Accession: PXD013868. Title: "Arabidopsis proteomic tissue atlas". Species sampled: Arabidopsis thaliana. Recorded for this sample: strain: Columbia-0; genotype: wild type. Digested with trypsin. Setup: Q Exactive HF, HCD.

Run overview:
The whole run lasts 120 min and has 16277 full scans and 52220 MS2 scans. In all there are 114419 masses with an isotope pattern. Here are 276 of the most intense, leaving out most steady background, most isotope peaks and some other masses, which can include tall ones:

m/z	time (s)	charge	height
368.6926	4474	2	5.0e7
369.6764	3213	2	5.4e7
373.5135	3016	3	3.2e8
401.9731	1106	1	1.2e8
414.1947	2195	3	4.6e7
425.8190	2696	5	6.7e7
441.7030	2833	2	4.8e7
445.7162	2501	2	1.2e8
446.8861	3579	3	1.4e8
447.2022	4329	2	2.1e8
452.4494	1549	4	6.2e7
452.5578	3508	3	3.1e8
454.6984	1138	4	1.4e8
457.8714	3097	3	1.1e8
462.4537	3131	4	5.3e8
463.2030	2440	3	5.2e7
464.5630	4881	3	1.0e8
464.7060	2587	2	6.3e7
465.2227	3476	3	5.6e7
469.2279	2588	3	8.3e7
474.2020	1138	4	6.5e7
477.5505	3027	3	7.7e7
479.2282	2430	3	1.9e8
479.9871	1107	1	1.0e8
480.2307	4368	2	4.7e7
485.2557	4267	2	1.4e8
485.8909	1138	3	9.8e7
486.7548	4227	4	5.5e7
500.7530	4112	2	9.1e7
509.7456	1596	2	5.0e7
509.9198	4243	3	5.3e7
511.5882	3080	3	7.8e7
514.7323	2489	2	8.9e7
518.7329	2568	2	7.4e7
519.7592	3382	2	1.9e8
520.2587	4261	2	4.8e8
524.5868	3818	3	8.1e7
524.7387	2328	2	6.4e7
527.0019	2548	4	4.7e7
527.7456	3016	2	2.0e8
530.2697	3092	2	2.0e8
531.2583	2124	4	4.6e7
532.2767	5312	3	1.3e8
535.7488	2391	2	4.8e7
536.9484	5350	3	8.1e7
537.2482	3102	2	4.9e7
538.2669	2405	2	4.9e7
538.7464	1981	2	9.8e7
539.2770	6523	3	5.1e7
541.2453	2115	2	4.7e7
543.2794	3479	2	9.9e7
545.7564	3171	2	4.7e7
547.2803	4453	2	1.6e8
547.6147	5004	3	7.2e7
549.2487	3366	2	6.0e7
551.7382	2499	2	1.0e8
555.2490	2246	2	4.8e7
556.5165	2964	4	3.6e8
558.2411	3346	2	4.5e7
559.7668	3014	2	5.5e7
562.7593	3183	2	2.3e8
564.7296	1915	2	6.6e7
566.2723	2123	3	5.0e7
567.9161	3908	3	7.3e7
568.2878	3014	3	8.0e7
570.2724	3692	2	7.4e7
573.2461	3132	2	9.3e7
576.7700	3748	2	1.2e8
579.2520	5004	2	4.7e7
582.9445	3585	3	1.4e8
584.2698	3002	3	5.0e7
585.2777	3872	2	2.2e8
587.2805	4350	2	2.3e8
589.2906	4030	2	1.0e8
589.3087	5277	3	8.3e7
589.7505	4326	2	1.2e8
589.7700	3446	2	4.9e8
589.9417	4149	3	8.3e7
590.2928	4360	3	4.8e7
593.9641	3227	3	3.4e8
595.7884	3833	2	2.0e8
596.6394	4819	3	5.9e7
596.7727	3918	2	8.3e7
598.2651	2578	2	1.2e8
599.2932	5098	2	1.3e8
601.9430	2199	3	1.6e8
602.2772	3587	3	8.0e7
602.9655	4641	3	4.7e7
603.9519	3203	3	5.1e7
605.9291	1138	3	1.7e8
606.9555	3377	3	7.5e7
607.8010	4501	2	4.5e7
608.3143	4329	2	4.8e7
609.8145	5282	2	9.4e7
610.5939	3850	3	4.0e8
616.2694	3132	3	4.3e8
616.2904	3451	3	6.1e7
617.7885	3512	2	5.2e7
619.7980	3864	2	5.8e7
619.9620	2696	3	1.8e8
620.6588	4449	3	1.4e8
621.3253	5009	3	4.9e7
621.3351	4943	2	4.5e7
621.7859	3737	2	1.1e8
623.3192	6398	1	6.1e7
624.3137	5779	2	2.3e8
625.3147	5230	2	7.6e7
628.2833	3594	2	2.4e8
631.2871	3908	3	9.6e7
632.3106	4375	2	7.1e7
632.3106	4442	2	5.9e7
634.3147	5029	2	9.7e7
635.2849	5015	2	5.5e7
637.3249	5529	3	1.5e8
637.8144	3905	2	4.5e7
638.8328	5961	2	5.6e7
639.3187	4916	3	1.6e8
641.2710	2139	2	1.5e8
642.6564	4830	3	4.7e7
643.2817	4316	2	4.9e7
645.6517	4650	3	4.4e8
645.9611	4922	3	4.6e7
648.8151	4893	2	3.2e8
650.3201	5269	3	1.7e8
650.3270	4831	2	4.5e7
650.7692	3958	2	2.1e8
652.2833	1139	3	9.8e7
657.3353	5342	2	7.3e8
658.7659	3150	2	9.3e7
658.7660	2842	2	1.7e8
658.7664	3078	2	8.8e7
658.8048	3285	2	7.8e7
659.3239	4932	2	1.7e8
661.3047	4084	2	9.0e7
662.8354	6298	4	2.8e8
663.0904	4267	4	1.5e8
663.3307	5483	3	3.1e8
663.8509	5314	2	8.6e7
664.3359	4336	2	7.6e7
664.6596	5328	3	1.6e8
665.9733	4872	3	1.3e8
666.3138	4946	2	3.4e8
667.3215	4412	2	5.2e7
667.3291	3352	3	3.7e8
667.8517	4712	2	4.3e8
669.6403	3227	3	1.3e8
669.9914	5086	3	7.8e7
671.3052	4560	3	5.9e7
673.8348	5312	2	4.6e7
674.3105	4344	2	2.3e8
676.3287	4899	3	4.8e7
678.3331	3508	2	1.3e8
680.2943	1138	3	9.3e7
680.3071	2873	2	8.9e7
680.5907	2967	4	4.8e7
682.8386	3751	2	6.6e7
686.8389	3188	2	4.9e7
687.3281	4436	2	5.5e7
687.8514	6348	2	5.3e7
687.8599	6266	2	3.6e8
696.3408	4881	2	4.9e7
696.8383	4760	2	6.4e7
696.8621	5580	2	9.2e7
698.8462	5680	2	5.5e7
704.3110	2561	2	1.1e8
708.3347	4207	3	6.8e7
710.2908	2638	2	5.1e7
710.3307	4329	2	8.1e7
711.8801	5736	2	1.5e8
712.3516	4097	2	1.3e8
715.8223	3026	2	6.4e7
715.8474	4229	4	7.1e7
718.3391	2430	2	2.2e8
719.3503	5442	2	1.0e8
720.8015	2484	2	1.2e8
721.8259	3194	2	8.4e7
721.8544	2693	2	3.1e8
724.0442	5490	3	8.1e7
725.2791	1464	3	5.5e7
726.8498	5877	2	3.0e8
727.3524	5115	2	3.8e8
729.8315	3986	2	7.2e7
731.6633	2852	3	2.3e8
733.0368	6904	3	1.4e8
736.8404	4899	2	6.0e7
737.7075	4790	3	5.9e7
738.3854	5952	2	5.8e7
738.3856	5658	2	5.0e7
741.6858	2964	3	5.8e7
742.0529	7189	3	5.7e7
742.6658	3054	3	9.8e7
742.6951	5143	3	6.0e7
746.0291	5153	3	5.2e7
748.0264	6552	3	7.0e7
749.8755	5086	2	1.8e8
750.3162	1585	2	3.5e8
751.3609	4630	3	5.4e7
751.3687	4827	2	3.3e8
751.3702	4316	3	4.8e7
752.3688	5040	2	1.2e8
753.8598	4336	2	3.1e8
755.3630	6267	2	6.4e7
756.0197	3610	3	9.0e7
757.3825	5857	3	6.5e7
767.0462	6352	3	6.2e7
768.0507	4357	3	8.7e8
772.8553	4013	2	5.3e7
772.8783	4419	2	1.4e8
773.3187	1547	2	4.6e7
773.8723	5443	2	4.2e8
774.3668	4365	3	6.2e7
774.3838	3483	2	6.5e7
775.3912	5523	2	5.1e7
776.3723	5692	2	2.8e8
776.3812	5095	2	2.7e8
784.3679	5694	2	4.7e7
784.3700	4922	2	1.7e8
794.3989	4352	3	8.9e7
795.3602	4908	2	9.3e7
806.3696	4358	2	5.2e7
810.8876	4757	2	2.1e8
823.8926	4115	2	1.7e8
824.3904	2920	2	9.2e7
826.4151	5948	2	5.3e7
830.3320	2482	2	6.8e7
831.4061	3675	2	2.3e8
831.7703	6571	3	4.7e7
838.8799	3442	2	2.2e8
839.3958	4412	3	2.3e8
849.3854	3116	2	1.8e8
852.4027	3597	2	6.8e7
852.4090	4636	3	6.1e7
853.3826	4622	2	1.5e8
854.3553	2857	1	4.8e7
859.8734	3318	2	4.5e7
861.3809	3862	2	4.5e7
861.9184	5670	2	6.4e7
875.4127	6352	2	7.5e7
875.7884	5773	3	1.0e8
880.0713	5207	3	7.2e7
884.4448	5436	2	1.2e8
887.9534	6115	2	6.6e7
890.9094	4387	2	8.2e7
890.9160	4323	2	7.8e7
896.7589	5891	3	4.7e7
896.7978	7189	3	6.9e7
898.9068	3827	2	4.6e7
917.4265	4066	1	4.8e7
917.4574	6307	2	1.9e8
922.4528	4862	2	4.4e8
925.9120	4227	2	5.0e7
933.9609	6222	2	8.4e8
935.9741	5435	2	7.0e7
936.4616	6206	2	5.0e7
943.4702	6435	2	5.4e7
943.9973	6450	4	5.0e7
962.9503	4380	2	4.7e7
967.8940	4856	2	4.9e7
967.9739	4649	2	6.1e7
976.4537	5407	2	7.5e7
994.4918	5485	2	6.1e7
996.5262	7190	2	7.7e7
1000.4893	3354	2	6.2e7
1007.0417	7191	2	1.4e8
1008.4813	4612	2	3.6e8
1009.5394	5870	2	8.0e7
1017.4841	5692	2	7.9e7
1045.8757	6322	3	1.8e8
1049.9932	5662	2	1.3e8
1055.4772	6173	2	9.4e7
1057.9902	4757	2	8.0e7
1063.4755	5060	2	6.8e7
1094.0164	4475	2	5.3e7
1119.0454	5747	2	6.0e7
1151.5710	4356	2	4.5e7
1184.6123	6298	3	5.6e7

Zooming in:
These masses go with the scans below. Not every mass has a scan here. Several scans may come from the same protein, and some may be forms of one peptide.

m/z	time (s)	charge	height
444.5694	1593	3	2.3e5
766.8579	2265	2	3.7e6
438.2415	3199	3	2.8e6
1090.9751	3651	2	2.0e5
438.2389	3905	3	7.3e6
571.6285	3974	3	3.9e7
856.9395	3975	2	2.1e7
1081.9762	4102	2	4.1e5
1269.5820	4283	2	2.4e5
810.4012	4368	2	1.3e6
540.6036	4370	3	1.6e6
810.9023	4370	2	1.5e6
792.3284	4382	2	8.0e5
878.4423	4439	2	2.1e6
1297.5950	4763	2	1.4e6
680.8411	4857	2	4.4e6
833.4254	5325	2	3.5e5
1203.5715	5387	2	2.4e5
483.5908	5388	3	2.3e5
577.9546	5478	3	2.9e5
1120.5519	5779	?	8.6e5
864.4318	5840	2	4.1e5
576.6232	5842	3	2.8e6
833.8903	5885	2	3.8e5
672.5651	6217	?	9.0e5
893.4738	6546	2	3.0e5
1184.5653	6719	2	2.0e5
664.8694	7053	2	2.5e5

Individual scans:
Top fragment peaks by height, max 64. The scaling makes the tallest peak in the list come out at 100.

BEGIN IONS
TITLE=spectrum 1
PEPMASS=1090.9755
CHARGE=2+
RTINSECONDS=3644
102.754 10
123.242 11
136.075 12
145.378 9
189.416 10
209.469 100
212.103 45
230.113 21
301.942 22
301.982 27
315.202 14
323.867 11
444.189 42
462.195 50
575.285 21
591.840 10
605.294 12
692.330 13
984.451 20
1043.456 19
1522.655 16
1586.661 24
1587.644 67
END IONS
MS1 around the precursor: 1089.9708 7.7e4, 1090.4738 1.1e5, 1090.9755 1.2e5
Sequence: GTAISYPTDSSEYDSPM[Oxidation]VDK isolated at M+2
Confidence: 60%
Peak labels: imm(Y) = 136.075 | b3-H2O+ = 212.103 | b3+ = 230.113 | b6-H2O+ = 575.285 | y5+ = 605.294 | y6+ = 692.330 | y14-CH4SO+ = 1522.655 | y14+ = 1586.661

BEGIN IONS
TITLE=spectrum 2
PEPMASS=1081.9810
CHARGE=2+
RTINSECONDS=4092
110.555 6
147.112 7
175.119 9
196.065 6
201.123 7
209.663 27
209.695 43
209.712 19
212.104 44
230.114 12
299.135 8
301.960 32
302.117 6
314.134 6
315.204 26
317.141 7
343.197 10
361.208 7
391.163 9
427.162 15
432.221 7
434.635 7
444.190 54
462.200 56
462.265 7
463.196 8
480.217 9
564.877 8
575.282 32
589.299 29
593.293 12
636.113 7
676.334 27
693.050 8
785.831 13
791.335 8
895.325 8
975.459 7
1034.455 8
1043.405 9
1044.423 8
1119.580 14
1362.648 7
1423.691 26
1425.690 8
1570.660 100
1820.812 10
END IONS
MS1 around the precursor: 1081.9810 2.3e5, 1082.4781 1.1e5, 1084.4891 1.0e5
Sequence: GTAISYPTDSSEYDSPMVDK
Confidence: 90%
Peak labels: y1+ = 147.112 | b3-H2O+ = 212.104 | b3+ = 230.114 | internal PTD = 314.134 | a4+ = 315.204 | b4+ = 343.197 | y3+ = 361.208 | b6-H2O+ = 575.282 | y5+ = 589.299 | b6+ = 593.293 | y6+ = 676.334 | y14++ = 785.831 | y14+ = 1570.660

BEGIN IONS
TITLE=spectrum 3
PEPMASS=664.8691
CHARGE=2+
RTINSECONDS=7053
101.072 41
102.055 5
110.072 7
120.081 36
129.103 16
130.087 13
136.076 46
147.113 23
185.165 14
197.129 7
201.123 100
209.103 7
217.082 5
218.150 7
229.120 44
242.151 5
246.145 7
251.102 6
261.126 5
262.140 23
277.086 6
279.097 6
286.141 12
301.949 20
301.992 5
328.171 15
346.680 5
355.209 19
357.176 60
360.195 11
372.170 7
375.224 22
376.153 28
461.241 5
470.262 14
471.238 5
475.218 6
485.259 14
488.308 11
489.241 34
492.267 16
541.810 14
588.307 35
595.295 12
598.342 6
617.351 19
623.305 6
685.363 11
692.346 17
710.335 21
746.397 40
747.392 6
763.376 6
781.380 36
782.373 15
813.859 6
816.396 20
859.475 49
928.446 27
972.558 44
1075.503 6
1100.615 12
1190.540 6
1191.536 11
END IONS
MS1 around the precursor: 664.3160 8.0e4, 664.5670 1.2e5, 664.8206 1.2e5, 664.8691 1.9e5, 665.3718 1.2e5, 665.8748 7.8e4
Sequence: DLQLLEEIIDK
Confidence: 99%
Peak labels: imm(Q) = 101.072 | imm(E) = 102.055 | y1-H2O+ = 129.103 | y1-NH3+ = 130.087 | y1+ = 147.113 | a2+ = 201.123 | b2+ = 229.120 | internal LQ = 242.151 | y2+ = 262.140 | b3+ = 357.176 | y3+ = 375.224 | b4+ = 470.262 | internal LLEE = 485.259 | y4+ = 488.308 | y9-H2O++ = 541.810 | y10-H2O++ = 598.342 | y5+ = 617.351 | y6+ = 746.397 | y7+ = 859.475 | y8+ = 972.558 | y9+ = 1100.615
Apparently also in the isolation window: VEM[Oxidation]IVPMVIGDYTDFFASMHHAK [z=4] - y2+ = 218.150 | y3+ = 355.209 | b3+ = 376.153 | b4+ = 489.241 | y4+ = 492.267 | b5+ = 588.307 | y5+ = 623.305 | b6+ = 685.363 | y6+ = 710.335 | y7+ = 781.380 | b7+ = 816.396 | y8+ = 928.446 | y10+ = 1190.540

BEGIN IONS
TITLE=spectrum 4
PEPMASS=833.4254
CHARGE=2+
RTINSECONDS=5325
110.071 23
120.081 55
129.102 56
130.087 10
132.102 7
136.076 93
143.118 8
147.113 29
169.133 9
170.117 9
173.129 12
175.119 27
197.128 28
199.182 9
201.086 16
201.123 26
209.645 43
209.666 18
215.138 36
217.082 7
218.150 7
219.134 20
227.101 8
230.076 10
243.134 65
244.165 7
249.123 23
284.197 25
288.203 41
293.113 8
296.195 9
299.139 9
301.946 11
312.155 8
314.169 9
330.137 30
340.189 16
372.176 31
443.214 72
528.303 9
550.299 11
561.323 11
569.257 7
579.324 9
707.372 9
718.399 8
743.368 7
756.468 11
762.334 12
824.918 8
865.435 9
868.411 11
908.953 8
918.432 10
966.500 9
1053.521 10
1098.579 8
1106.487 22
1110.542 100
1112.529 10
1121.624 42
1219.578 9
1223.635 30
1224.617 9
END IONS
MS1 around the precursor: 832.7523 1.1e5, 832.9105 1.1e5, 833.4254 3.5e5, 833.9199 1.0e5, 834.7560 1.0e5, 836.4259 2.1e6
Sequence: LEEAIGSTDTVFDLR
Confidence: 90%
Peak labels: imm(F) = 120.081 | y1+ = 175.119 | a2+ = 215.138 | b2+ = 243.134 | y2+ = 288.203 | internal EAI = 314.169 | b3+ = 372.176 | b4+ = 443.214 | y4+ = 550.299 | y7+ = 865.435 | y9+ = 1053.521 | y10+ = 1110.542 | y11+ = 1223.635

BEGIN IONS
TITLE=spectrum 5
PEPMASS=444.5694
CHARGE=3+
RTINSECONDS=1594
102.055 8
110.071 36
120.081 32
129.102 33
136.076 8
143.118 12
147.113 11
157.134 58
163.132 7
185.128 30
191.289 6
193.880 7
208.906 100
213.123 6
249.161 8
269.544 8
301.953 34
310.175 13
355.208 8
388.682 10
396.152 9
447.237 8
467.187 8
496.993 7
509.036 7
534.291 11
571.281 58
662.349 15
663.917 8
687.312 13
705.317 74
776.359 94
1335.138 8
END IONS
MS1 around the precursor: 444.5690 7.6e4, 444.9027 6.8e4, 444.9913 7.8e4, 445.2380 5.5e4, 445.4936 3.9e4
Sequence: KYIEAGVSEHAK
Confidence: 90%
Peak labels: imm(E) = 102.055 | imm(H) = 110.071 | y1-H2O+ = 129.102 | imm(Y) = 136.076 | y1+ = 147.113 | y3+ = 355.208 | b4+ = 534.291 | y5+ = 571.281 | b6+ = 662.349

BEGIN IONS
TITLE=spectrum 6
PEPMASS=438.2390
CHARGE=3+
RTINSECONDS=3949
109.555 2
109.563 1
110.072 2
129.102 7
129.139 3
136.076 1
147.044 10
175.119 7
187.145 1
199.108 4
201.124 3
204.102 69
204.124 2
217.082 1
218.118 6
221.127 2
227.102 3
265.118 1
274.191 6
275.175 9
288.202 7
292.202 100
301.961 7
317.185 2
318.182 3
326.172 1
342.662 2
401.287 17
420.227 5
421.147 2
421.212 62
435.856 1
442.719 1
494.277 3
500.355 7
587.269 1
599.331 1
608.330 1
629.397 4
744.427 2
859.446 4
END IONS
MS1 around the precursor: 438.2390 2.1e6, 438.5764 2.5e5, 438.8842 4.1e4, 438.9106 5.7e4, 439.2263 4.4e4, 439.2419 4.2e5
Sequence: PEVKDDEVLIR
Confidence: 99%
Peak labels: y1+ = 175.119 | a2+ = 199.108 | b2+ = 227.102 | y2+ = 288.202 | b3+ = 326.172 | b6++ = 342.662 | y3+ = 401.287 | y8++ = 494.277 | y4+ = 500.355 | y10-H2O++ = 599.331 | y10++ = 608.330 | y5+ = 629.397 | y6+ = 744.427 | y7+ = 859.446

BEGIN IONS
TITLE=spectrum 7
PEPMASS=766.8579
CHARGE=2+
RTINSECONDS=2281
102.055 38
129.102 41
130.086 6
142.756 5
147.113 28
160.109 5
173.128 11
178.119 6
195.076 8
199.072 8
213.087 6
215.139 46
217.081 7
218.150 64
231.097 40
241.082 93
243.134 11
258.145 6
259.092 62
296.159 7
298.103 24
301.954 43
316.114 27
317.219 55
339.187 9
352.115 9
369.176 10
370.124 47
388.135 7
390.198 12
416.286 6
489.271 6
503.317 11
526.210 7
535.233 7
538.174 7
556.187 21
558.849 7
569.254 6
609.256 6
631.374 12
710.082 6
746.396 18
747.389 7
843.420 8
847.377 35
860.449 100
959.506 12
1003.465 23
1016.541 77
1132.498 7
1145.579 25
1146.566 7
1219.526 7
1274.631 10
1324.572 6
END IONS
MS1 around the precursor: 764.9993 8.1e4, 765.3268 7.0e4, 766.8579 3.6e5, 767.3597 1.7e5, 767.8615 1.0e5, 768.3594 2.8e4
Sequence: EEEEGVNDQSVVAK
Confidence: 99%
Peak labels: a1+ = 102.055 | y1-H2O+ = 129.102 | y1-NH3+ = 130.086 | y1+ = 147.113 | y2+ = 218.150 | a2+ = 231.097 | b2-H2O+ = 241.082 | b2+ = 259.092 | internal EEG-H2O = 298.103 | internal EEG = 316.114 | y3+ = 317.219 | b3-H2O+ = 370.124 | b3+ = 388.135 | y4+ = 416.286 | y5+ = 503.317 | b5-H2O+ = 556.187 | y6+ = 631.374 | y7+ = 746.396 | y8-NH3+ = 843.420 | y8+ = 860.449 | y9+ = 959.506 | y10+ = 1016.541 | y11+ = 1145.579 | y12+ = 1274.631

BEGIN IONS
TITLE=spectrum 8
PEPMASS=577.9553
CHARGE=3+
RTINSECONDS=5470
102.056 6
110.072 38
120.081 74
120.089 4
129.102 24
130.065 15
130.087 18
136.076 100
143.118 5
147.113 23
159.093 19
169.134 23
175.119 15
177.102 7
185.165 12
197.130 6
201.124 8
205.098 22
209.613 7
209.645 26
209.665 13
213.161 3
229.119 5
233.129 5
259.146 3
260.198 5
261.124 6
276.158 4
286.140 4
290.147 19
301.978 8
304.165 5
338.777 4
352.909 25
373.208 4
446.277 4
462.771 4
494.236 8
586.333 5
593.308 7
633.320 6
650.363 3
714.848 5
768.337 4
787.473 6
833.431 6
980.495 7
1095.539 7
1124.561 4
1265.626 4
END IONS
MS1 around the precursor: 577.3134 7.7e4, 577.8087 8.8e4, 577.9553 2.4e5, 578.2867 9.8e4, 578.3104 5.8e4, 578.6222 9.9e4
Sequence: FGVYGLDFGW[Trp->Kynurenin]GRPEK
Confidence: 90%
Peak labels: imm(E) = 102.056 | imm(F) = 120.081 | y1-H2O+ = 129.102 | y1-NH3+ = 130.087 | imm(Y) = 136.076 | y1+ = 147.113 | imm(W) = 159.093 | a2+ = 177.102 | internal LD-CO = 201.124 | b2+ = 205.098 | internal LD = 229.119 | y2+ = 276.158 | internal GLD = 286.140 | b3+ = 304.165 | y3+ = 373.208 | y5+ = 586.333 | y11++ = 633.320 | y12++ = 714.848 | y7+ = 833.431 | y8+ = 980.495 | y9+ = 1095.539 | y11+ = 1265.626

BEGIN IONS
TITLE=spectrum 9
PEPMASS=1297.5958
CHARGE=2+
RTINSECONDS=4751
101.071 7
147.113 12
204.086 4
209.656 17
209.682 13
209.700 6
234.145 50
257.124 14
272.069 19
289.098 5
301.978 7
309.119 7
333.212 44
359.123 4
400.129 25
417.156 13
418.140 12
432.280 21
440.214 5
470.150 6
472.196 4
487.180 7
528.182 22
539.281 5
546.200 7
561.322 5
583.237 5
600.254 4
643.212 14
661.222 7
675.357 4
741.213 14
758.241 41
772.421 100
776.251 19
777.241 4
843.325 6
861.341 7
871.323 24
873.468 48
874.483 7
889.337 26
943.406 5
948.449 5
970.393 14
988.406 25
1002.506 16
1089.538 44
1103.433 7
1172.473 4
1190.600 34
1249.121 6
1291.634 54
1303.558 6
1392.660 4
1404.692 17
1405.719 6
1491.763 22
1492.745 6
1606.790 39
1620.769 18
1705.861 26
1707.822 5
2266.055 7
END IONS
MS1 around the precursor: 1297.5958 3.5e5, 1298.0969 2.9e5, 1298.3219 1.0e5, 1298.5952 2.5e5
Sequence: EC[Carbamidomethyl]QQDDIVDSLTTSETPNEVVSK
Confidence: 99%
Peak labels: imm(Q) = 101.071 | y1+ = 147.113 | y2+ = 234.145 | internal QQ = 257.124 | b2-H2O+ = 272.069 | internal C[Carbamidomethyl]Q = 289.098 | y3+ = 333.212 | internal QDD = 359.123 | b3-H2O+ = 400.129 | internal C[Carbamidomethyl]QQ = 417.156 | b3+ = 418.140 | y4+ = 432.280 | internal PNEV = 440.214 | internal QQDD = 487.180 | b4-H2O+ = 528.182 | internal PNEVV = 539.281 | b4+ = 546.200 | y5+ = 561.322 | b5-H2O+ = 643.212 | b5+ = 661.222 | y6+ = 675.357 | b6-H2O+ = 758.241 | y7+ = 772.421 | b6+ = 776.251 | a7+ = 861.341 | b7-H2O+ = 871.323 | y8+ = 873.468 | b7+ = 889.337 | b8-H2O+ = 970.393 | b8+ = 988.406 | y9+ = 1002.506 | y10+ = 1089.538 | b9+ = 1103.433 | b10-H2O+ = 1172.473 | y11+ = 1190.600 | y12+ = 1291.634 | b11+ = 1303.558 | y14+ = 1491.763 | y15+ = 1606.790 | y16+ = 1705.861

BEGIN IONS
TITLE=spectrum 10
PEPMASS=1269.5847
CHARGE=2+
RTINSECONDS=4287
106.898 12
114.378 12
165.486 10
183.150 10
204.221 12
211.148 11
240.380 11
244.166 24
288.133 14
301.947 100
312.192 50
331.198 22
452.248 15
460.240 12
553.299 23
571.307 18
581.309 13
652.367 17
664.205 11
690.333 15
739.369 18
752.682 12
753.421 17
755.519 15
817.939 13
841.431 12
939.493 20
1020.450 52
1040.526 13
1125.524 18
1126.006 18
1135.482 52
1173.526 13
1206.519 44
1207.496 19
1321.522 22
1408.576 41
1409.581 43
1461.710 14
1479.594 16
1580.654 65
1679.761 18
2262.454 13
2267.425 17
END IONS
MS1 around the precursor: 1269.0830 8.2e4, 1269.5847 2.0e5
Sequence: WTPLTSATVTASDAN[Deamidated]GSGETEESPK isolated at M+1
Confidence: 90%
Peak labels: y2+ = 244.166 | b2+ = 288.133 | internal TPL = 312.192 | y3+ = 331.198 | y4+ = 460.240 | internal PLTSAT = 571.307 | b5-H2O+ = 581.309 | y6+ = 690.333 | b7-H2O+ = 739.369 | b9-H2O+ = 939.493 | y10+ = 1020.450 | b10-H2O+ = 1040.526 | y23++ = 1125.524 | y11+ = 1135.482 | y12+ = 1206.519 | y13+ = 1321.522 | y14+ = 1408.576 | y14+ 13C = 1409.581 | y15+ = 1479.594 | y16+ = 1580.654

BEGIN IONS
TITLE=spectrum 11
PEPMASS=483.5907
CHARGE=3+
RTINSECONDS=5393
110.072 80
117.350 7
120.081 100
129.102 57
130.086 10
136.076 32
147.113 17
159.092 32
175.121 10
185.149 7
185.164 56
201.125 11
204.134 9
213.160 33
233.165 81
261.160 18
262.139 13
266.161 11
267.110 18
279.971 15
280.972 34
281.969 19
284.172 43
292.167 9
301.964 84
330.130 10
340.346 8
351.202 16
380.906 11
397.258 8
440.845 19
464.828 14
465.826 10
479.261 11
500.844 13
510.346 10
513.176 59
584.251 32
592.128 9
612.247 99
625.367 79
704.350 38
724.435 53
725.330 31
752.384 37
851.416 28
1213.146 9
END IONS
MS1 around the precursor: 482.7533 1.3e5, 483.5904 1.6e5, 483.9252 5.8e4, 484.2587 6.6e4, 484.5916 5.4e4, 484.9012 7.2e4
Sequence: HEMDVLVDLLHK
Confidence: 99%
Peak labels: imm(H) = 110.072 | y1-H2O+ = 129.102 | y1-NH3+ = 130.086 | y1+ = 147.113 | y2-H2O+ = 266.161 | b2+ = 267.110 | y2+ = 284.172 | y3+ = 397.258 | internal DLLH = 479.261 | y4+ = 510.346 | b4+ = 513.176 | a5+ = 584.251 | b5+ = 612.247 | y5+ = 625.367 | y6+ = 724.435 | b6+ = 725.330

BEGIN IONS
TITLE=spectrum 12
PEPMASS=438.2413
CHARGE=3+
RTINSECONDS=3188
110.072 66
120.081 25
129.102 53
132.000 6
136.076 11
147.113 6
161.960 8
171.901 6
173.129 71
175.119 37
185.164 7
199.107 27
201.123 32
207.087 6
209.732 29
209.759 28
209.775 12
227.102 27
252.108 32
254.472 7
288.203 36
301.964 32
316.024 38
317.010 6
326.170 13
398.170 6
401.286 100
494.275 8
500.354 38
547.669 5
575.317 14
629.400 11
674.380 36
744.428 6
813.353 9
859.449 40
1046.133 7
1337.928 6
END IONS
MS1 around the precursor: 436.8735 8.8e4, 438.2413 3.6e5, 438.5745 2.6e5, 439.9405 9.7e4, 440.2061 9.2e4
The same precursor as scan 6, but 13 min earlier. The peaks in common include scan 6's y1+, y2+, y3+, y4+, y5+, y6+, y7+ and y8++.
Sequence: PEVKDDEVLIR
Confidence: 99%
Peak labels: y1+ = 175.119 | a2+ = 199.107 | b2+ = 227.102 | y2+ = 288.203 | b3+ = 326.170 | y3+ = 401.286 | y8++ = 494.275 | y4+ = 500.354 | y5+ = 629.400 | y6+ = 744.428 | b7+ = 813.353 | y7+ = 859.449

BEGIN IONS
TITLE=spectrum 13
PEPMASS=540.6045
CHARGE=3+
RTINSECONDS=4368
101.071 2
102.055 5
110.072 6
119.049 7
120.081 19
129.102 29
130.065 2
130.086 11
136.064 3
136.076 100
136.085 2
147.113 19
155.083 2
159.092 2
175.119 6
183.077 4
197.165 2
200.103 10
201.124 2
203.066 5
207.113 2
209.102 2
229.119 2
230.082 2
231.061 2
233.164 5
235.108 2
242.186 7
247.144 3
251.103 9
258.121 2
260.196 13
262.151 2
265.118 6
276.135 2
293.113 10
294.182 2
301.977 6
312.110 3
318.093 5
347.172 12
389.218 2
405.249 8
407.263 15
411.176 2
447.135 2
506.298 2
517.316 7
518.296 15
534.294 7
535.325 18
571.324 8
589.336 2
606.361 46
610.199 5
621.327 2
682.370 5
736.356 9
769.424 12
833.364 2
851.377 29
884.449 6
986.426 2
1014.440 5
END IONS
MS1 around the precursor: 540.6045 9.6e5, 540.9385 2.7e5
Sequence: KIYESDDYAQFLK
Confidence: 99%
Peak labels: imm(Q) = 101.071 | imm(E) = 102.055 | imm(F) = 120.081 | y1-H2O+ = 129.102 | y1-NH3+ = 130.086 | imm(Y) = 136.076 | y1+ = 147.113 | internal AQ = 200.103 | internal SD = 203.066 | internal YA-CO = 207.113 | internal DD = 231.061 | internal YA = 235.108 | b2+ = 242.186 | y2+ = 260.196 | internal YE-CO = 265.118 | internal QF = 276.135 | internal YE = 293.113 | internal SDD = 318.093 | internal AQF = 347.172 | internal QFL = 389.218 | b3+ = 405.249 | y3+ = 407.263 | internal ESDD = 447.135 | a4+ = 506.298 | y4-H2O+ = 517.316 | y4-NH3+ = 518.296 | b4+ = 534.294 | y4+ = 535.325 | y5-NH3+ = 589.336 | y5+ = 606.361 | b5+ = 621.327 | b6+ = 736.356 | y6+ = 769.424 | b7-H2O+ = 833.364 | b7+ = 851.377 | y7+ = 884.449 | b8+ = 1014.440

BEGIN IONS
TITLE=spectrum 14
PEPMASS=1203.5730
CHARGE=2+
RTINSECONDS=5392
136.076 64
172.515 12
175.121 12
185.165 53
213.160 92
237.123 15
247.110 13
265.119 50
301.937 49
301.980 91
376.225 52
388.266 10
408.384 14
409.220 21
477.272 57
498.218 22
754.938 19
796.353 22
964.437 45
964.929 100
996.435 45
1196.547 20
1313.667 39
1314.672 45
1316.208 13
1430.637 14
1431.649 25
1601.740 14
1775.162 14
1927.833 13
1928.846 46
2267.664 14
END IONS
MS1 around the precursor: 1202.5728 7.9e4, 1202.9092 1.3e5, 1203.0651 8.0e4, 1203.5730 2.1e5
Sequence: IVYTPN[Deamidated]DAVSFTVAESNADFSR isolated at M+2
Confidence: 90%
Peak labels: imm(Y) = 136.076 | y1+ = 175.121 | a2+ = 185.165 | b2+ = 213.160 | internal YT-CO = 237.123 | internal YT-H2O = 247.110 | internal YT = 265.119 | b3+ = 376.225 | y3+ = 409.220 | b4+ = 477.272 | internal PN[Deamidated]DAV = 498.218 | y7+ = 796.353 | y18++ = 964.437 | y9+ = 996.435 | y11+ = 1196.547 | y13+ = 1430.637 | y13+ 13C = 1431.649 | y18+ = 1927.833 | y18+ 13C = 1928.846

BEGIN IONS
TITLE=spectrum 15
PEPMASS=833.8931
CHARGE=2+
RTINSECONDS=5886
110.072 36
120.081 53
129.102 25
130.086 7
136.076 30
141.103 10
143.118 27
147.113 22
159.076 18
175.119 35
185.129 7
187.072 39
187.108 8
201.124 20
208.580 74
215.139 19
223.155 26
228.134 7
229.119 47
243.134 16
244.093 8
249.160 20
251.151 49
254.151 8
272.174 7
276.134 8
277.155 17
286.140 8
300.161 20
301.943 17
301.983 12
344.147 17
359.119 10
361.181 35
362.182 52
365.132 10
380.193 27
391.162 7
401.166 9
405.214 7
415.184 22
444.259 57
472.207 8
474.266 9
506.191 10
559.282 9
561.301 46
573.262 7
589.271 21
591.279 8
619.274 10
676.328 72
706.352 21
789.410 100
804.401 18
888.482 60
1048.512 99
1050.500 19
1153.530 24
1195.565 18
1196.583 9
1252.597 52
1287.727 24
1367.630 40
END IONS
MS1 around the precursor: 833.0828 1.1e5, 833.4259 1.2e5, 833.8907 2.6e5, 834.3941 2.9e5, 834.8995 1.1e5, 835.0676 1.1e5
Sequence: ADLDGFC[Carbamidomethyl]VIDSLGER
Confidence: 99%
Peak labels: imm(F) = 120.081 | a2+ = 159.076 | y1+ = 175.119 | b2+ = 187.072 | internal SL = 201.124 | internal DL = 229.119 | internal LDG = 286.140 | internal DLD = 344.147 | y3+ = 361.181 | internal GFC[Carbamidomethyl] = 365.132 | internal DLDG = 401.166 | b4+ = 415.184 | b5+ = 472.207 | y4+ = 474.266 | y5+ = 561.301 | a6+ = 591.279 | b6+ = 619.274 | y6+ = 676.328 | y7+ = 789.410 | y8+ = 888.482 | y9+ = 1048.512 | y11+ = 1252.597 | y12+ = 1367.630

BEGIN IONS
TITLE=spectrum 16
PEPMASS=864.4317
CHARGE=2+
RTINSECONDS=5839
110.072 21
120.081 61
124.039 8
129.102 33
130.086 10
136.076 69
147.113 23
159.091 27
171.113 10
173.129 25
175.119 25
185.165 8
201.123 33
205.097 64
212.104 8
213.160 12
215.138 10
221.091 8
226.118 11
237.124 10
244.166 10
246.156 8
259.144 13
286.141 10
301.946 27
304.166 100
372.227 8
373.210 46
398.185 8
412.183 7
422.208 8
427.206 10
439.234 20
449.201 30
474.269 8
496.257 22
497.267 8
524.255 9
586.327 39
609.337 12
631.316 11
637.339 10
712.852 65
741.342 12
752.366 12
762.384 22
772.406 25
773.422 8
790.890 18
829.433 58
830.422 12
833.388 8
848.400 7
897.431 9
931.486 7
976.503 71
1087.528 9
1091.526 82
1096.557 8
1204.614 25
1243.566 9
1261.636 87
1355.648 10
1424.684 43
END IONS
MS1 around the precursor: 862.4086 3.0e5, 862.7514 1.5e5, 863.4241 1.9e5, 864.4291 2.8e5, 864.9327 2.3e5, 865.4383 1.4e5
Against scan 8, the neutral mass is about 4.00 Da lighter. Shared peaks include scan 8's b2+, b3+, y1+, y3+ and y5+. Moved by the same mass, divided by the ion's charge: scan 8's y7+ to 829.433, y8+ to 976.503, y9+ to 1091.526, y11+ to 1261.636, y11++ to 631.316.
Sequence: FGVYGLDFGWGRPEK
Confidence: 99%
Peak labels: imm(F) = 120.081 | y1-H2O+ = 129.102 | y1-NH3+ = 130.086 | imm(Y) = 136.076 | y1+ = 147.113 | imm(W) = 159.091 | internal GL = 171.113 | b2+ = 205.097 | internal YG = 221.091 | internal GLD = 286.141 | b3+ = 304.166 | y3+ = 373.210 | internal YGLD = 449.201 | a5+ = 496.257 | b5+ = 524.255 | y5+ = 586.327 | a6+ = 609.337 | y11++ = 631.316 | b6+ = 637.339 | y12++ = 712.852 | b7+ = 752.366 | y13++ = 762.384 | y6+ = 772.406 | y14++ = 790.890 | y7+ = 829.433 | y8+ = 976.503 | y9+ = 1091.526 | y10+ = 1204.614 | y11+ = 1261.636 | b12+ = 1355.648 | y12+ = 1424.684

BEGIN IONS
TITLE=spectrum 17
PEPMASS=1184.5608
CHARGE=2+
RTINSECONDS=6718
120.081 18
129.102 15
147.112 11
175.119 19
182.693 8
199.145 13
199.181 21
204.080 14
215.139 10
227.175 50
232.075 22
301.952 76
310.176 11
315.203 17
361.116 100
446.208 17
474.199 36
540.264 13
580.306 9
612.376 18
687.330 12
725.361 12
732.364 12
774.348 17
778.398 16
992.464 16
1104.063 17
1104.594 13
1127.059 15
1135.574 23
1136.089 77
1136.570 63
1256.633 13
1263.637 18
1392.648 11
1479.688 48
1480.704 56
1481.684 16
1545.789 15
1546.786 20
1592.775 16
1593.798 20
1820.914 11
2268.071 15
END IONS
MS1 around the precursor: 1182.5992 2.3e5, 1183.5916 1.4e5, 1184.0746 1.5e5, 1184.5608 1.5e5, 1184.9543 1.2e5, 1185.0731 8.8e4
Sequence: C[Carbamidomethyl]AEIQTAISEGATSFLFTEYK isolated at M+2
Confidence: 90%
Competing matches: C[Carbamidomethyl]AEIQ[Deamidated]TAISEGATSFLFTEYK isolated at M+1 - 10%
A deamidated peptide is hard to tell from a heavier isotope of the unmodified one.
Peak labels (first sequence): imm(F) = 120.081 | y1-H2O+ = 129.102 | y1+ = 147.112 | a2+ = 204.080 | b2+ = 232.075 | y2+ = 310.176 | b3+ = 361.116 | a4+ = 446.208 | b4+ = 474.199 | y4+ = 540.264 | y5+ = 687.330 | b7+ = 774.348 | y9+ = 1135.574 | y9+ 13C = 1136.570 | y11+ = 1263.637 | y12+ = 1392.648 | y13+ = 1479.688 | y13+ 13C = 1480.704 | y14+ = 1592.775

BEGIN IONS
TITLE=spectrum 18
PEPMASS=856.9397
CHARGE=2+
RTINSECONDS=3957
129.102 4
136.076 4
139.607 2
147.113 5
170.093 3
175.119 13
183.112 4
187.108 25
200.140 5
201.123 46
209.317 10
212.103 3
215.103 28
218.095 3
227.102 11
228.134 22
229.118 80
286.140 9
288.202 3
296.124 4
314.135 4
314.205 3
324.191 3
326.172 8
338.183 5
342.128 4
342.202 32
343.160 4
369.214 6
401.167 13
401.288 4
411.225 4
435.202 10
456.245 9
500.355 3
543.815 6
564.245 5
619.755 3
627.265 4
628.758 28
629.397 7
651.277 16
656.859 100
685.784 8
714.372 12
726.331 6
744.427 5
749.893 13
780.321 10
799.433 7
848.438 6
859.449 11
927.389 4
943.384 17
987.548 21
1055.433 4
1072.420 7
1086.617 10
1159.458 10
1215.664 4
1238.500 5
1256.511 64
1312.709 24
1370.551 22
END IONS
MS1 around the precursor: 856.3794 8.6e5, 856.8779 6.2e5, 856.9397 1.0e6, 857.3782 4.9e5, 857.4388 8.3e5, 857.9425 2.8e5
Compared with scan 12, this peptide measures about 400.16 Da heavier. Shared peaks include scan 12's y1+, y2+, y3+, y4+, y5+, y6+ and y7+. Moved by the same mass: scan 12's b2+ to 627.265 (b6+ here), b3+ to 726.331 (b7+ here).
Sequence: DVADPEVKDDEVLIR
Confidence: 99%
Peak labels: y1+ = 175.119 | a2+ = 187.108 | b2+ = 215.103 | b3+ = 286.140 | y2+ = 288.202 | internal EVL-H2O = 324.191 | internal PEV = 326.172 | internal DPE = 342.128 | internal EVL = 342.202 | b4+ = 401.167 | y3+ = 401.288 | y4+ = 500.355 | y9++ = 543.815 | b6+ = 627.265 | y5+ = 629.397 | y11++ = 656.859 | y12++ = 714.372 | b7+ = 726.331 | y6+ = 744.427 | y13++ = 749.893 | y14++ = 799.433 | y7+ = 859.449 | y8+ = 987.548 | y9+ = 1086.617 | y10+ = 1215.664 | y11+ = 1312.709

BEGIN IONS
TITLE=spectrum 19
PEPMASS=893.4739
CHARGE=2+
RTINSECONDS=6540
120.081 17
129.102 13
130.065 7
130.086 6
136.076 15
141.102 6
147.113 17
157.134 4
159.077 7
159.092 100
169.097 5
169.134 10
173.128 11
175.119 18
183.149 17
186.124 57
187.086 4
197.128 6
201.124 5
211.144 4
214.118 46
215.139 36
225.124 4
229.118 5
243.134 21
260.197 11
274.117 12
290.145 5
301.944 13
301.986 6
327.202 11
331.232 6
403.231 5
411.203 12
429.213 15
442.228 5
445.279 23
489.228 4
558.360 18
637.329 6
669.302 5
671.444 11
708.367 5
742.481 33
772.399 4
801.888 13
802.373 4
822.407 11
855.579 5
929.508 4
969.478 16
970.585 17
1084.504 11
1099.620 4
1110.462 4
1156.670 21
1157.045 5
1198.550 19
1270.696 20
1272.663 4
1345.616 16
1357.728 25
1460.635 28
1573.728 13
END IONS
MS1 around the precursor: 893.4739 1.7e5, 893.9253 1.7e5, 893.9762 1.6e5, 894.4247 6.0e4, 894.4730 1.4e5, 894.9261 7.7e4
Sequence: EIWSNGEDIALLNALK
Confidence: 99%
Peak labels: y1-H2O+ = 129.102 | y1-NH3+ = 130.086 | y1+ = 147.113 | imm(W) = 159.092 | internal DI-CO = 201.124 | a2+ = 215.139 | b2-H2O+ = 225.124 | internal DI = 229.118 | b2+ = 243.134 | y2+ = 260.197 | internal WS = 274.117 | y3+ = 331.232 | b3-H2O+ = 411.203 | b3+ = 429.213 | y4+ = 445.279 | y5+ = 558.360 | b6-H2O+ = 669.302 | y6+ = 671.444 | y7+ = 742.481 | y14++ = 772.399 | y9+ = 970.585 | y10+ = 1099.620 | y11+ = 1156.670 | y12+ = 1270.696 | y13+ = 1357.728
Apparently also in the isolation window: NVLDFNDFNASFLDR [z=2] - y1+ = 175.119 | b2+ = 214.118 | y2+ = 290.145 | b3+ = 327.202 | y3+ = 403.231 | b4+ = 442.228 | y5+ = 637.329 | y6+ = 708.367 | y7+ = 822.407 | y8+ = 969.478 | y9+ = 1084.504 | y10+ = 1198.550 | y11+ = 1345.616 | y12+ = 1460.635 | y13+ = 1573.728

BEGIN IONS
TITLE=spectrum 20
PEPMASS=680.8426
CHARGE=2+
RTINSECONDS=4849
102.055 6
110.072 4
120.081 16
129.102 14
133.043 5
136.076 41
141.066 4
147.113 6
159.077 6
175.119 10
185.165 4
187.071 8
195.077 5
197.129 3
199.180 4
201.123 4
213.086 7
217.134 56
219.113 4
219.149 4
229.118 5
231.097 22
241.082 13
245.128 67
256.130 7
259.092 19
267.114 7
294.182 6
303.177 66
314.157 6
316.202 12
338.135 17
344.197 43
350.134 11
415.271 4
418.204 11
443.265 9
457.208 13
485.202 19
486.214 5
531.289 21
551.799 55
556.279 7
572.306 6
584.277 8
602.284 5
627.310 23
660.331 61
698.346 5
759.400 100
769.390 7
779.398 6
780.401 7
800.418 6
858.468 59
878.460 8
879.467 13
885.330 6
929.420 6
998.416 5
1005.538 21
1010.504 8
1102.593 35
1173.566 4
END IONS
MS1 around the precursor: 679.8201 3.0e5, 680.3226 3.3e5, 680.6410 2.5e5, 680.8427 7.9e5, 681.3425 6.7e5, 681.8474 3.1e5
Sequence: EEPFVVELDQR
Confidence: 99%
Peak labels: a1+ = 102.055 | imm(F) = 120.081 | y1+ = 175.119 | internal VE-CO = 201.123 | internal PF-CO = 217.134 | internal VE = 229.118 | a2+ = 231.097 | b2-H2O+ = 241.082 | internal PF = 245.128 | b2+ = 259.092 | y2+ = 303.177 | b3-H2O+ = 338.135 | internal PFV = 344.197 | y3+ = 418.204 | internal PFVV = 443.265 | b4-H2O+ = 485.202 | y4+ = 531.289 | y9++ = 551.799 | internal PFVVE = 572.306 | b5-H2O+ = 584.277 | b5+ = 602.284 | y5+ = 660.331 | y6+ = 759.400 | y7+ = 858.468 | y8+ = 1005.538 | y9+ = 1102.593

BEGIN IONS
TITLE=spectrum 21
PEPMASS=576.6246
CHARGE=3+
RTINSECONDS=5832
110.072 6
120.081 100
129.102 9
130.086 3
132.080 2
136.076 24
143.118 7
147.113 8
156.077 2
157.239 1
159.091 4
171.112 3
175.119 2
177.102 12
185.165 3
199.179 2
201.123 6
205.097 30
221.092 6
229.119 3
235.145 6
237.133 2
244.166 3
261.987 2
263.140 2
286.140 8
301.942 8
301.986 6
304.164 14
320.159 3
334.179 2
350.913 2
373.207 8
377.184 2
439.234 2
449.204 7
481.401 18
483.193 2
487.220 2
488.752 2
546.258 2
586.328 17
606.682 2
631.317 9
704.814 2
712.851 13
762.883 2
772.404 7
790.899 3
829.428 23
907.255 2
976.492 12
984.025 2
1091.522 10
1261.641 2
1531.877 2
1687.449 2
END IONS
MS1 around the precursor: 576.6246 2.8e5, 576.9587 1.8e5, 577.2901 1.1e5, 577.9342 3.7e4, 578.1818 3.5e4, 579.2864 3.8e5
The same neutral mass as scan 16, at another charge and at about the same time. Recurring here: scan 16's y6+, y7+, y8+, y9+, y11+, y11++, y12++ and y14++.
Sequence: FGVYGLDFGWGRPEK
Confidence: 99%
Peak labels: imm(F) = 120.081 | y1-H2O+ = 129.102 | y1-NH3+ = 130.086 | imm(Y) = 136.076 | internal GL-CO = 143.118 | y1+ = 147.113 | imm(W) = 159.091 | internal GL = 171.112 | a2+ = 177.102 | internal LD-CO = 201.123 | b2+ = 205.097 | internal YG = 221.092 | internal LD = 229.119 | internal VY-CO = 235.145 | internal VY = 263.140 | internal GLD = 286.140 | b3+ = 304.164 | internal GVY = 320.159 | y3+ = 373.207 | internal YGLD = 449.204 | y8++ = 488.752 | y9++ = 546.258 | y5+ = 586.328 | y11++ = 631.317 | y12++ = 712.851 | y6+ = 772.404 | y14++ = 790.899 | y7+ = 829.428 | y8+ = 976.492 | y9+ = 1091.522 | y11+ = 1261.641

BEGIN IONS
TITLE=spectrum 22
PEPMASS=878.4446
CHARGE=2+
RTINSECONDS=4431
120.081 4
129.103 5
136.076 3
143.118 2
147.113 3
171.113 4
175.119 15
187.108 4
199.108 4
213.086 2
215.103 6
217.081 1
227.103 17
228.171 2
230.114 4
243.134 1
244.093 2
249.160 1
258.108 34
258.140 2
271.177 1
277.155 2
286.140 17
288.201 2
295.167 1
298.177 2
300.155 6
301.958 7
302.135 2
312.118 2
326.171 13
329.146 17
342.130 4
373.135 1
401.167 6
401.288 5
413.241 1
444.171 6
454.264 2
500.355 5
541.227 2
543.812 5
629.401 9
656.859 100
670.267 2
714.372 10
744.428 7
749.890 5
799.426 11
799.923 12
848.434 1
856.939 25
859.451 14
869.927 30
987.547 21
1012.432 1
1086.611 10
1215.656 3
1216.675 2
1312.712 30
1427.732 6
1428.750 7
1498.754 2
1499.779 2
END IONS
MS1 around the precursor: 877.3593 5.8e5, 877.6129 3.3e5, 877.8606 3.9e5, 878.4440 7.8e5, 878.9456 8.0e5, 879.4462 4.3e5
Relative to scan 18, the neutral mass is about 43.01 Da heavier. Shared peaks include that scan's y9+, y9++, y10+, y11+, y11++, y12++, y13++ and y14++. Shifted by that mass: that scan's b2+ to 258.108, b3+ to 329.146, b4+ to 444.171, b6+ to 670.267.
Sequence: [Carbamyl]-DVADPEVKDDEVLIR
Confidence: 90%
Peak labels: internal VA-CO = 143.118 | internal VA = 171.113 | y1+ = 175.119 | internal PE-CO = 199.108 | internal DP = 213.086 | internal PE = 227.103 | internal VK = 228.171 | a2+ = 230.114 | b2+ = 258.108 | y2-NH3+ = 271.177 | internal VAD = 286.140 | y2+ = 288.201 | internal PEV = 326.171 | b3+ = 329.146 | internal DPE = 342.130 | y3+ = 401.288 | b4+ = 444.171 | internal PEVK = 454.264 | y4+ = 500.355 | b5+ = 541.227 | y9++ = 543.812 | y5+ = 629.401 | y11++ = 656.859 | b6+ = 670.267 | y12++ = 714.372 | y6+ = 744.428 | y13++ = 749.890 | y14++ = 799.426 | y14++ 13C = 799.923 | y7+ = 859.451 | parent-NH3++ = 869.927 | y8+ = 987.547 | y9+ = 1086.611 | y10+ = 1215.656 | y11+ = 1312.712 | y12+ = 1427.732

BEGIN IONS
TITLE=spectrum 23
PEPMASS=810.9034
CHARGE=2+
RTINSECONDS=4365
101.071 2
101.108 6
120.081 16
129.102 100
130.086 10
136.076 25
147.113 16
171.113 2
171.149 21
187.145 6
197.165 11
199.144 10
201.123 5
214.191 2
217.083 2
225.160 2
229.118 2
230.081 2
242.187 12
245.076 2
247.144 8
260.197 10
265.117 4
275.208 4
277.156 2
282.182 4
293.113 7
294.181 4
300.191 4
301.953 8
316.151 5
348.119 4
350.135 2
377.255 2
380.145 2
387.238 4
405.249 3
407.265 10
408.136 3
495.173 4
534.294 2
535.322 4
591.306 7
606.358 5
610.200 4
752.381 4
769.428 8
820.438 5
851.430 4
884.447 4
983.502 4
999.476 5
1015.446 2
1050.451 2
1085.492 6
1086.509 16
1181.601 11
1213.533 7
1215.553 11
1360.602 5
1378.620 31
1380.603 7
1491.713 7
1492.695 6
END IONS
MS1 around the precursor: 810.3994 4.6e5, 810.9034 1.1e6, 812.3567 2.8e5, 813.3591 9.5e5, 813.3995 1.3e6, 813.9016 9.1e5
Sequence: KIYESDDYAQFLK isolated at M+1
Confidence: 99%
Peak labels: imm(Q) = 101.071 | a1+ = 101.108 | imm(F) = 120.081 | y1-H2O+ = 129.102 | y1-NH3+ = 130.086 | imm(Y) = 136.076 | y1+ = 147.113 | a2+ = 214.191 | internal ES = 217.083 | b2-NH3+ = 225.160 | b2+ = 242.187 | y2+ = 260.197 | internal YE-CO = 265.117 | internal IY = 277.156 | internal YE = 293.113 | internal DYA = 350.135 | a3+ = 377.255 | internal YES = 380.145 | b3-H2O+ = 387.238 | b3+ = 405.249 | y3+ = 407.265 | internal YESD = 495.173 | b4+ = 534.294 | y4+ = 535.322 | y5+ = 606.358 | y6+ = 769.428 | y7+ = 884.447 | y8+ = 999.476 | b9+ = 1085.492 | y9+ = 1086.509 | b10+ = 1213.533 | y10+ = 1215.553 | b11+ = 1360.602 | y11+ = 1378.620 | y12+ = 1491.713

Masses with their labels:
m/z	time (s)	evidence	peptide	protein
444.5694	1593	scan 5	KYIEAGVSEHAK	AVP1
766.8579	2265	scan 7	EEEEGVNDQSVVAK	AVP1
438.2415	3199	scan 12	PEVKDDEVLIR	Enoyl reductase (ER) domain-containing protein (A0A178V300)
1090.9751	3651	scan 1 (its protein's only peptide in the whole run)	GTAISYPTDSSEYDSPM[Oxidation]VDK isolated at M+2 (uncertain)	SFH5, if the peptide is right (rests on one peptide)
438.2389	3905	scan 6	PEVKDDEVLIR	Enoyl reductase (ER) domain-containing protein (A0A178V300)
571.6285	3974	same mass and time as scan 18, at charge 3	DVADPEVKDDEVLIR	Enoyl reductase (ER) domain-containing protein (A0A178V300)
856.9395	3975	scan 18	DVADPEVKDDEVLIR	Enoyl reductase (ER) domain-containing protein (A0A178V300)
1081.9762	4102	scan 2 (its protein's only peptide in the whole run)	GTAISYPTDSSEYDSPMVDK	SFH5 (rests on one peptide)
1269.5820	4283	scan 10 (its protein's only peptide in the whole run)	WTPLTSATVTASDAN[Deamidated]GSGETEESPK isolated at M+1	MCO15.16 (rests on one peptide)
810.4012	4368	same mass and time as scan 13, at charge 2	KIYESDDYAQFLK	MAMYB
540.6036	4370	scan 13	KIYESDDYAQFLK	MAMYB
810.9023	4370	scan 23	KIYESDDYAQFLK isolated at M+1	MAMYB
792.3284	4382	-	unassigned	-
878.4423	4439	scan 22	[Carbamyl]-DVADPEVKDDEVLIR	Enoyl reductase (ER) domain-containing protein (A0A178V300)
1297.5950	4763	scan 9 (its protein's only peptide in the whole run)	EC[Carbamidomethyl]QQDDIVDSLTTSETPNEVVSK	FATA2 (rests on one peptide)
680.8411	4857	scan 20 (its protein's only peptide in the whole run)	EEPFVVELDQR	GRXC3 (rests on one peptide)
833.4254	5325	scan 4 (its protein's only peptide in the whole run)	LEEAIGSTDTVFDLR	ARM repeat superfamily protein (A0A178UAU7) (rests on one peptide)
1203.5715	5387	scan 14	IVYTPN[Deamidated]DAVSFTVAESNADFSR isolated at M+2	PMAT1
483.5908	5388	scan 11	HEMDVLVDLLHK	PMAT1
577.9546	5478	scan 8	FGVYGLDFGW[Trp->Kynurenin]GRPEK	PMAT1
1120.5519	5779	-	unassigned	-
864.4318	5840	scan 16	FGVYGLDFGWGRPEK	PMAT1
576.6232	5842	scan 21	FGVYGLDFGWGRPEK	PMAT1
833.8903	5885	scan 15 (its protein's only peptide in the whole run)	ADLDGFC[Carbamidomethyl]VIDSLGER	EEIG1/EHBP1 protein amino-terminal domain protein (A0A1P8B2L4) (rests on one peptide)
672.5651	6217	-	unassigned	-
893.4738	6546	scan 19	EIWSNGEDIALLNALK	MAMYB
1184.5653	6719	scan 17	C[Carbamidomethyl]AEIQTAISEGATSFLFTEYK isolated at M+2	AVP1
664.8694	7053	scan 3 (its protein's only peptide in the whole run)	DLQLLEEIIDK	hypothetical protein (A0A7G2DZJ6) (rests on one peptide)

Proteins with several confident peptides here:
- Scans 5, 7 and 17: 3 peptides of Pyrophosphate-energized vacuolar membrane proton pump 1 (AVP1, P31414). These scans cover residues 64-98 and 699-710 of its 770 residues.
- Scans 6, 12, 18 and 22: 2 peptides of Enoyl reductase (ER) domain-containing protein (At4g21580, A0A178V300). These scans cover residues 19-33 of its 325 residues.
- Scans 8, 11, 14, 16 and 21: 3 peptides of Phenolic glucoside malonyltransferase 1 (PMAT1, Q940Z5). These scans cover residues 99-120, 407-421 and 454-465 of its 469 residues.
- Scans 13, 19 and 23: 2 peptides of Transcription factor MAMYB (MAMYB, Q9ASQ2). These scans cover residues 210-222 and 250-265 of its 309 residues.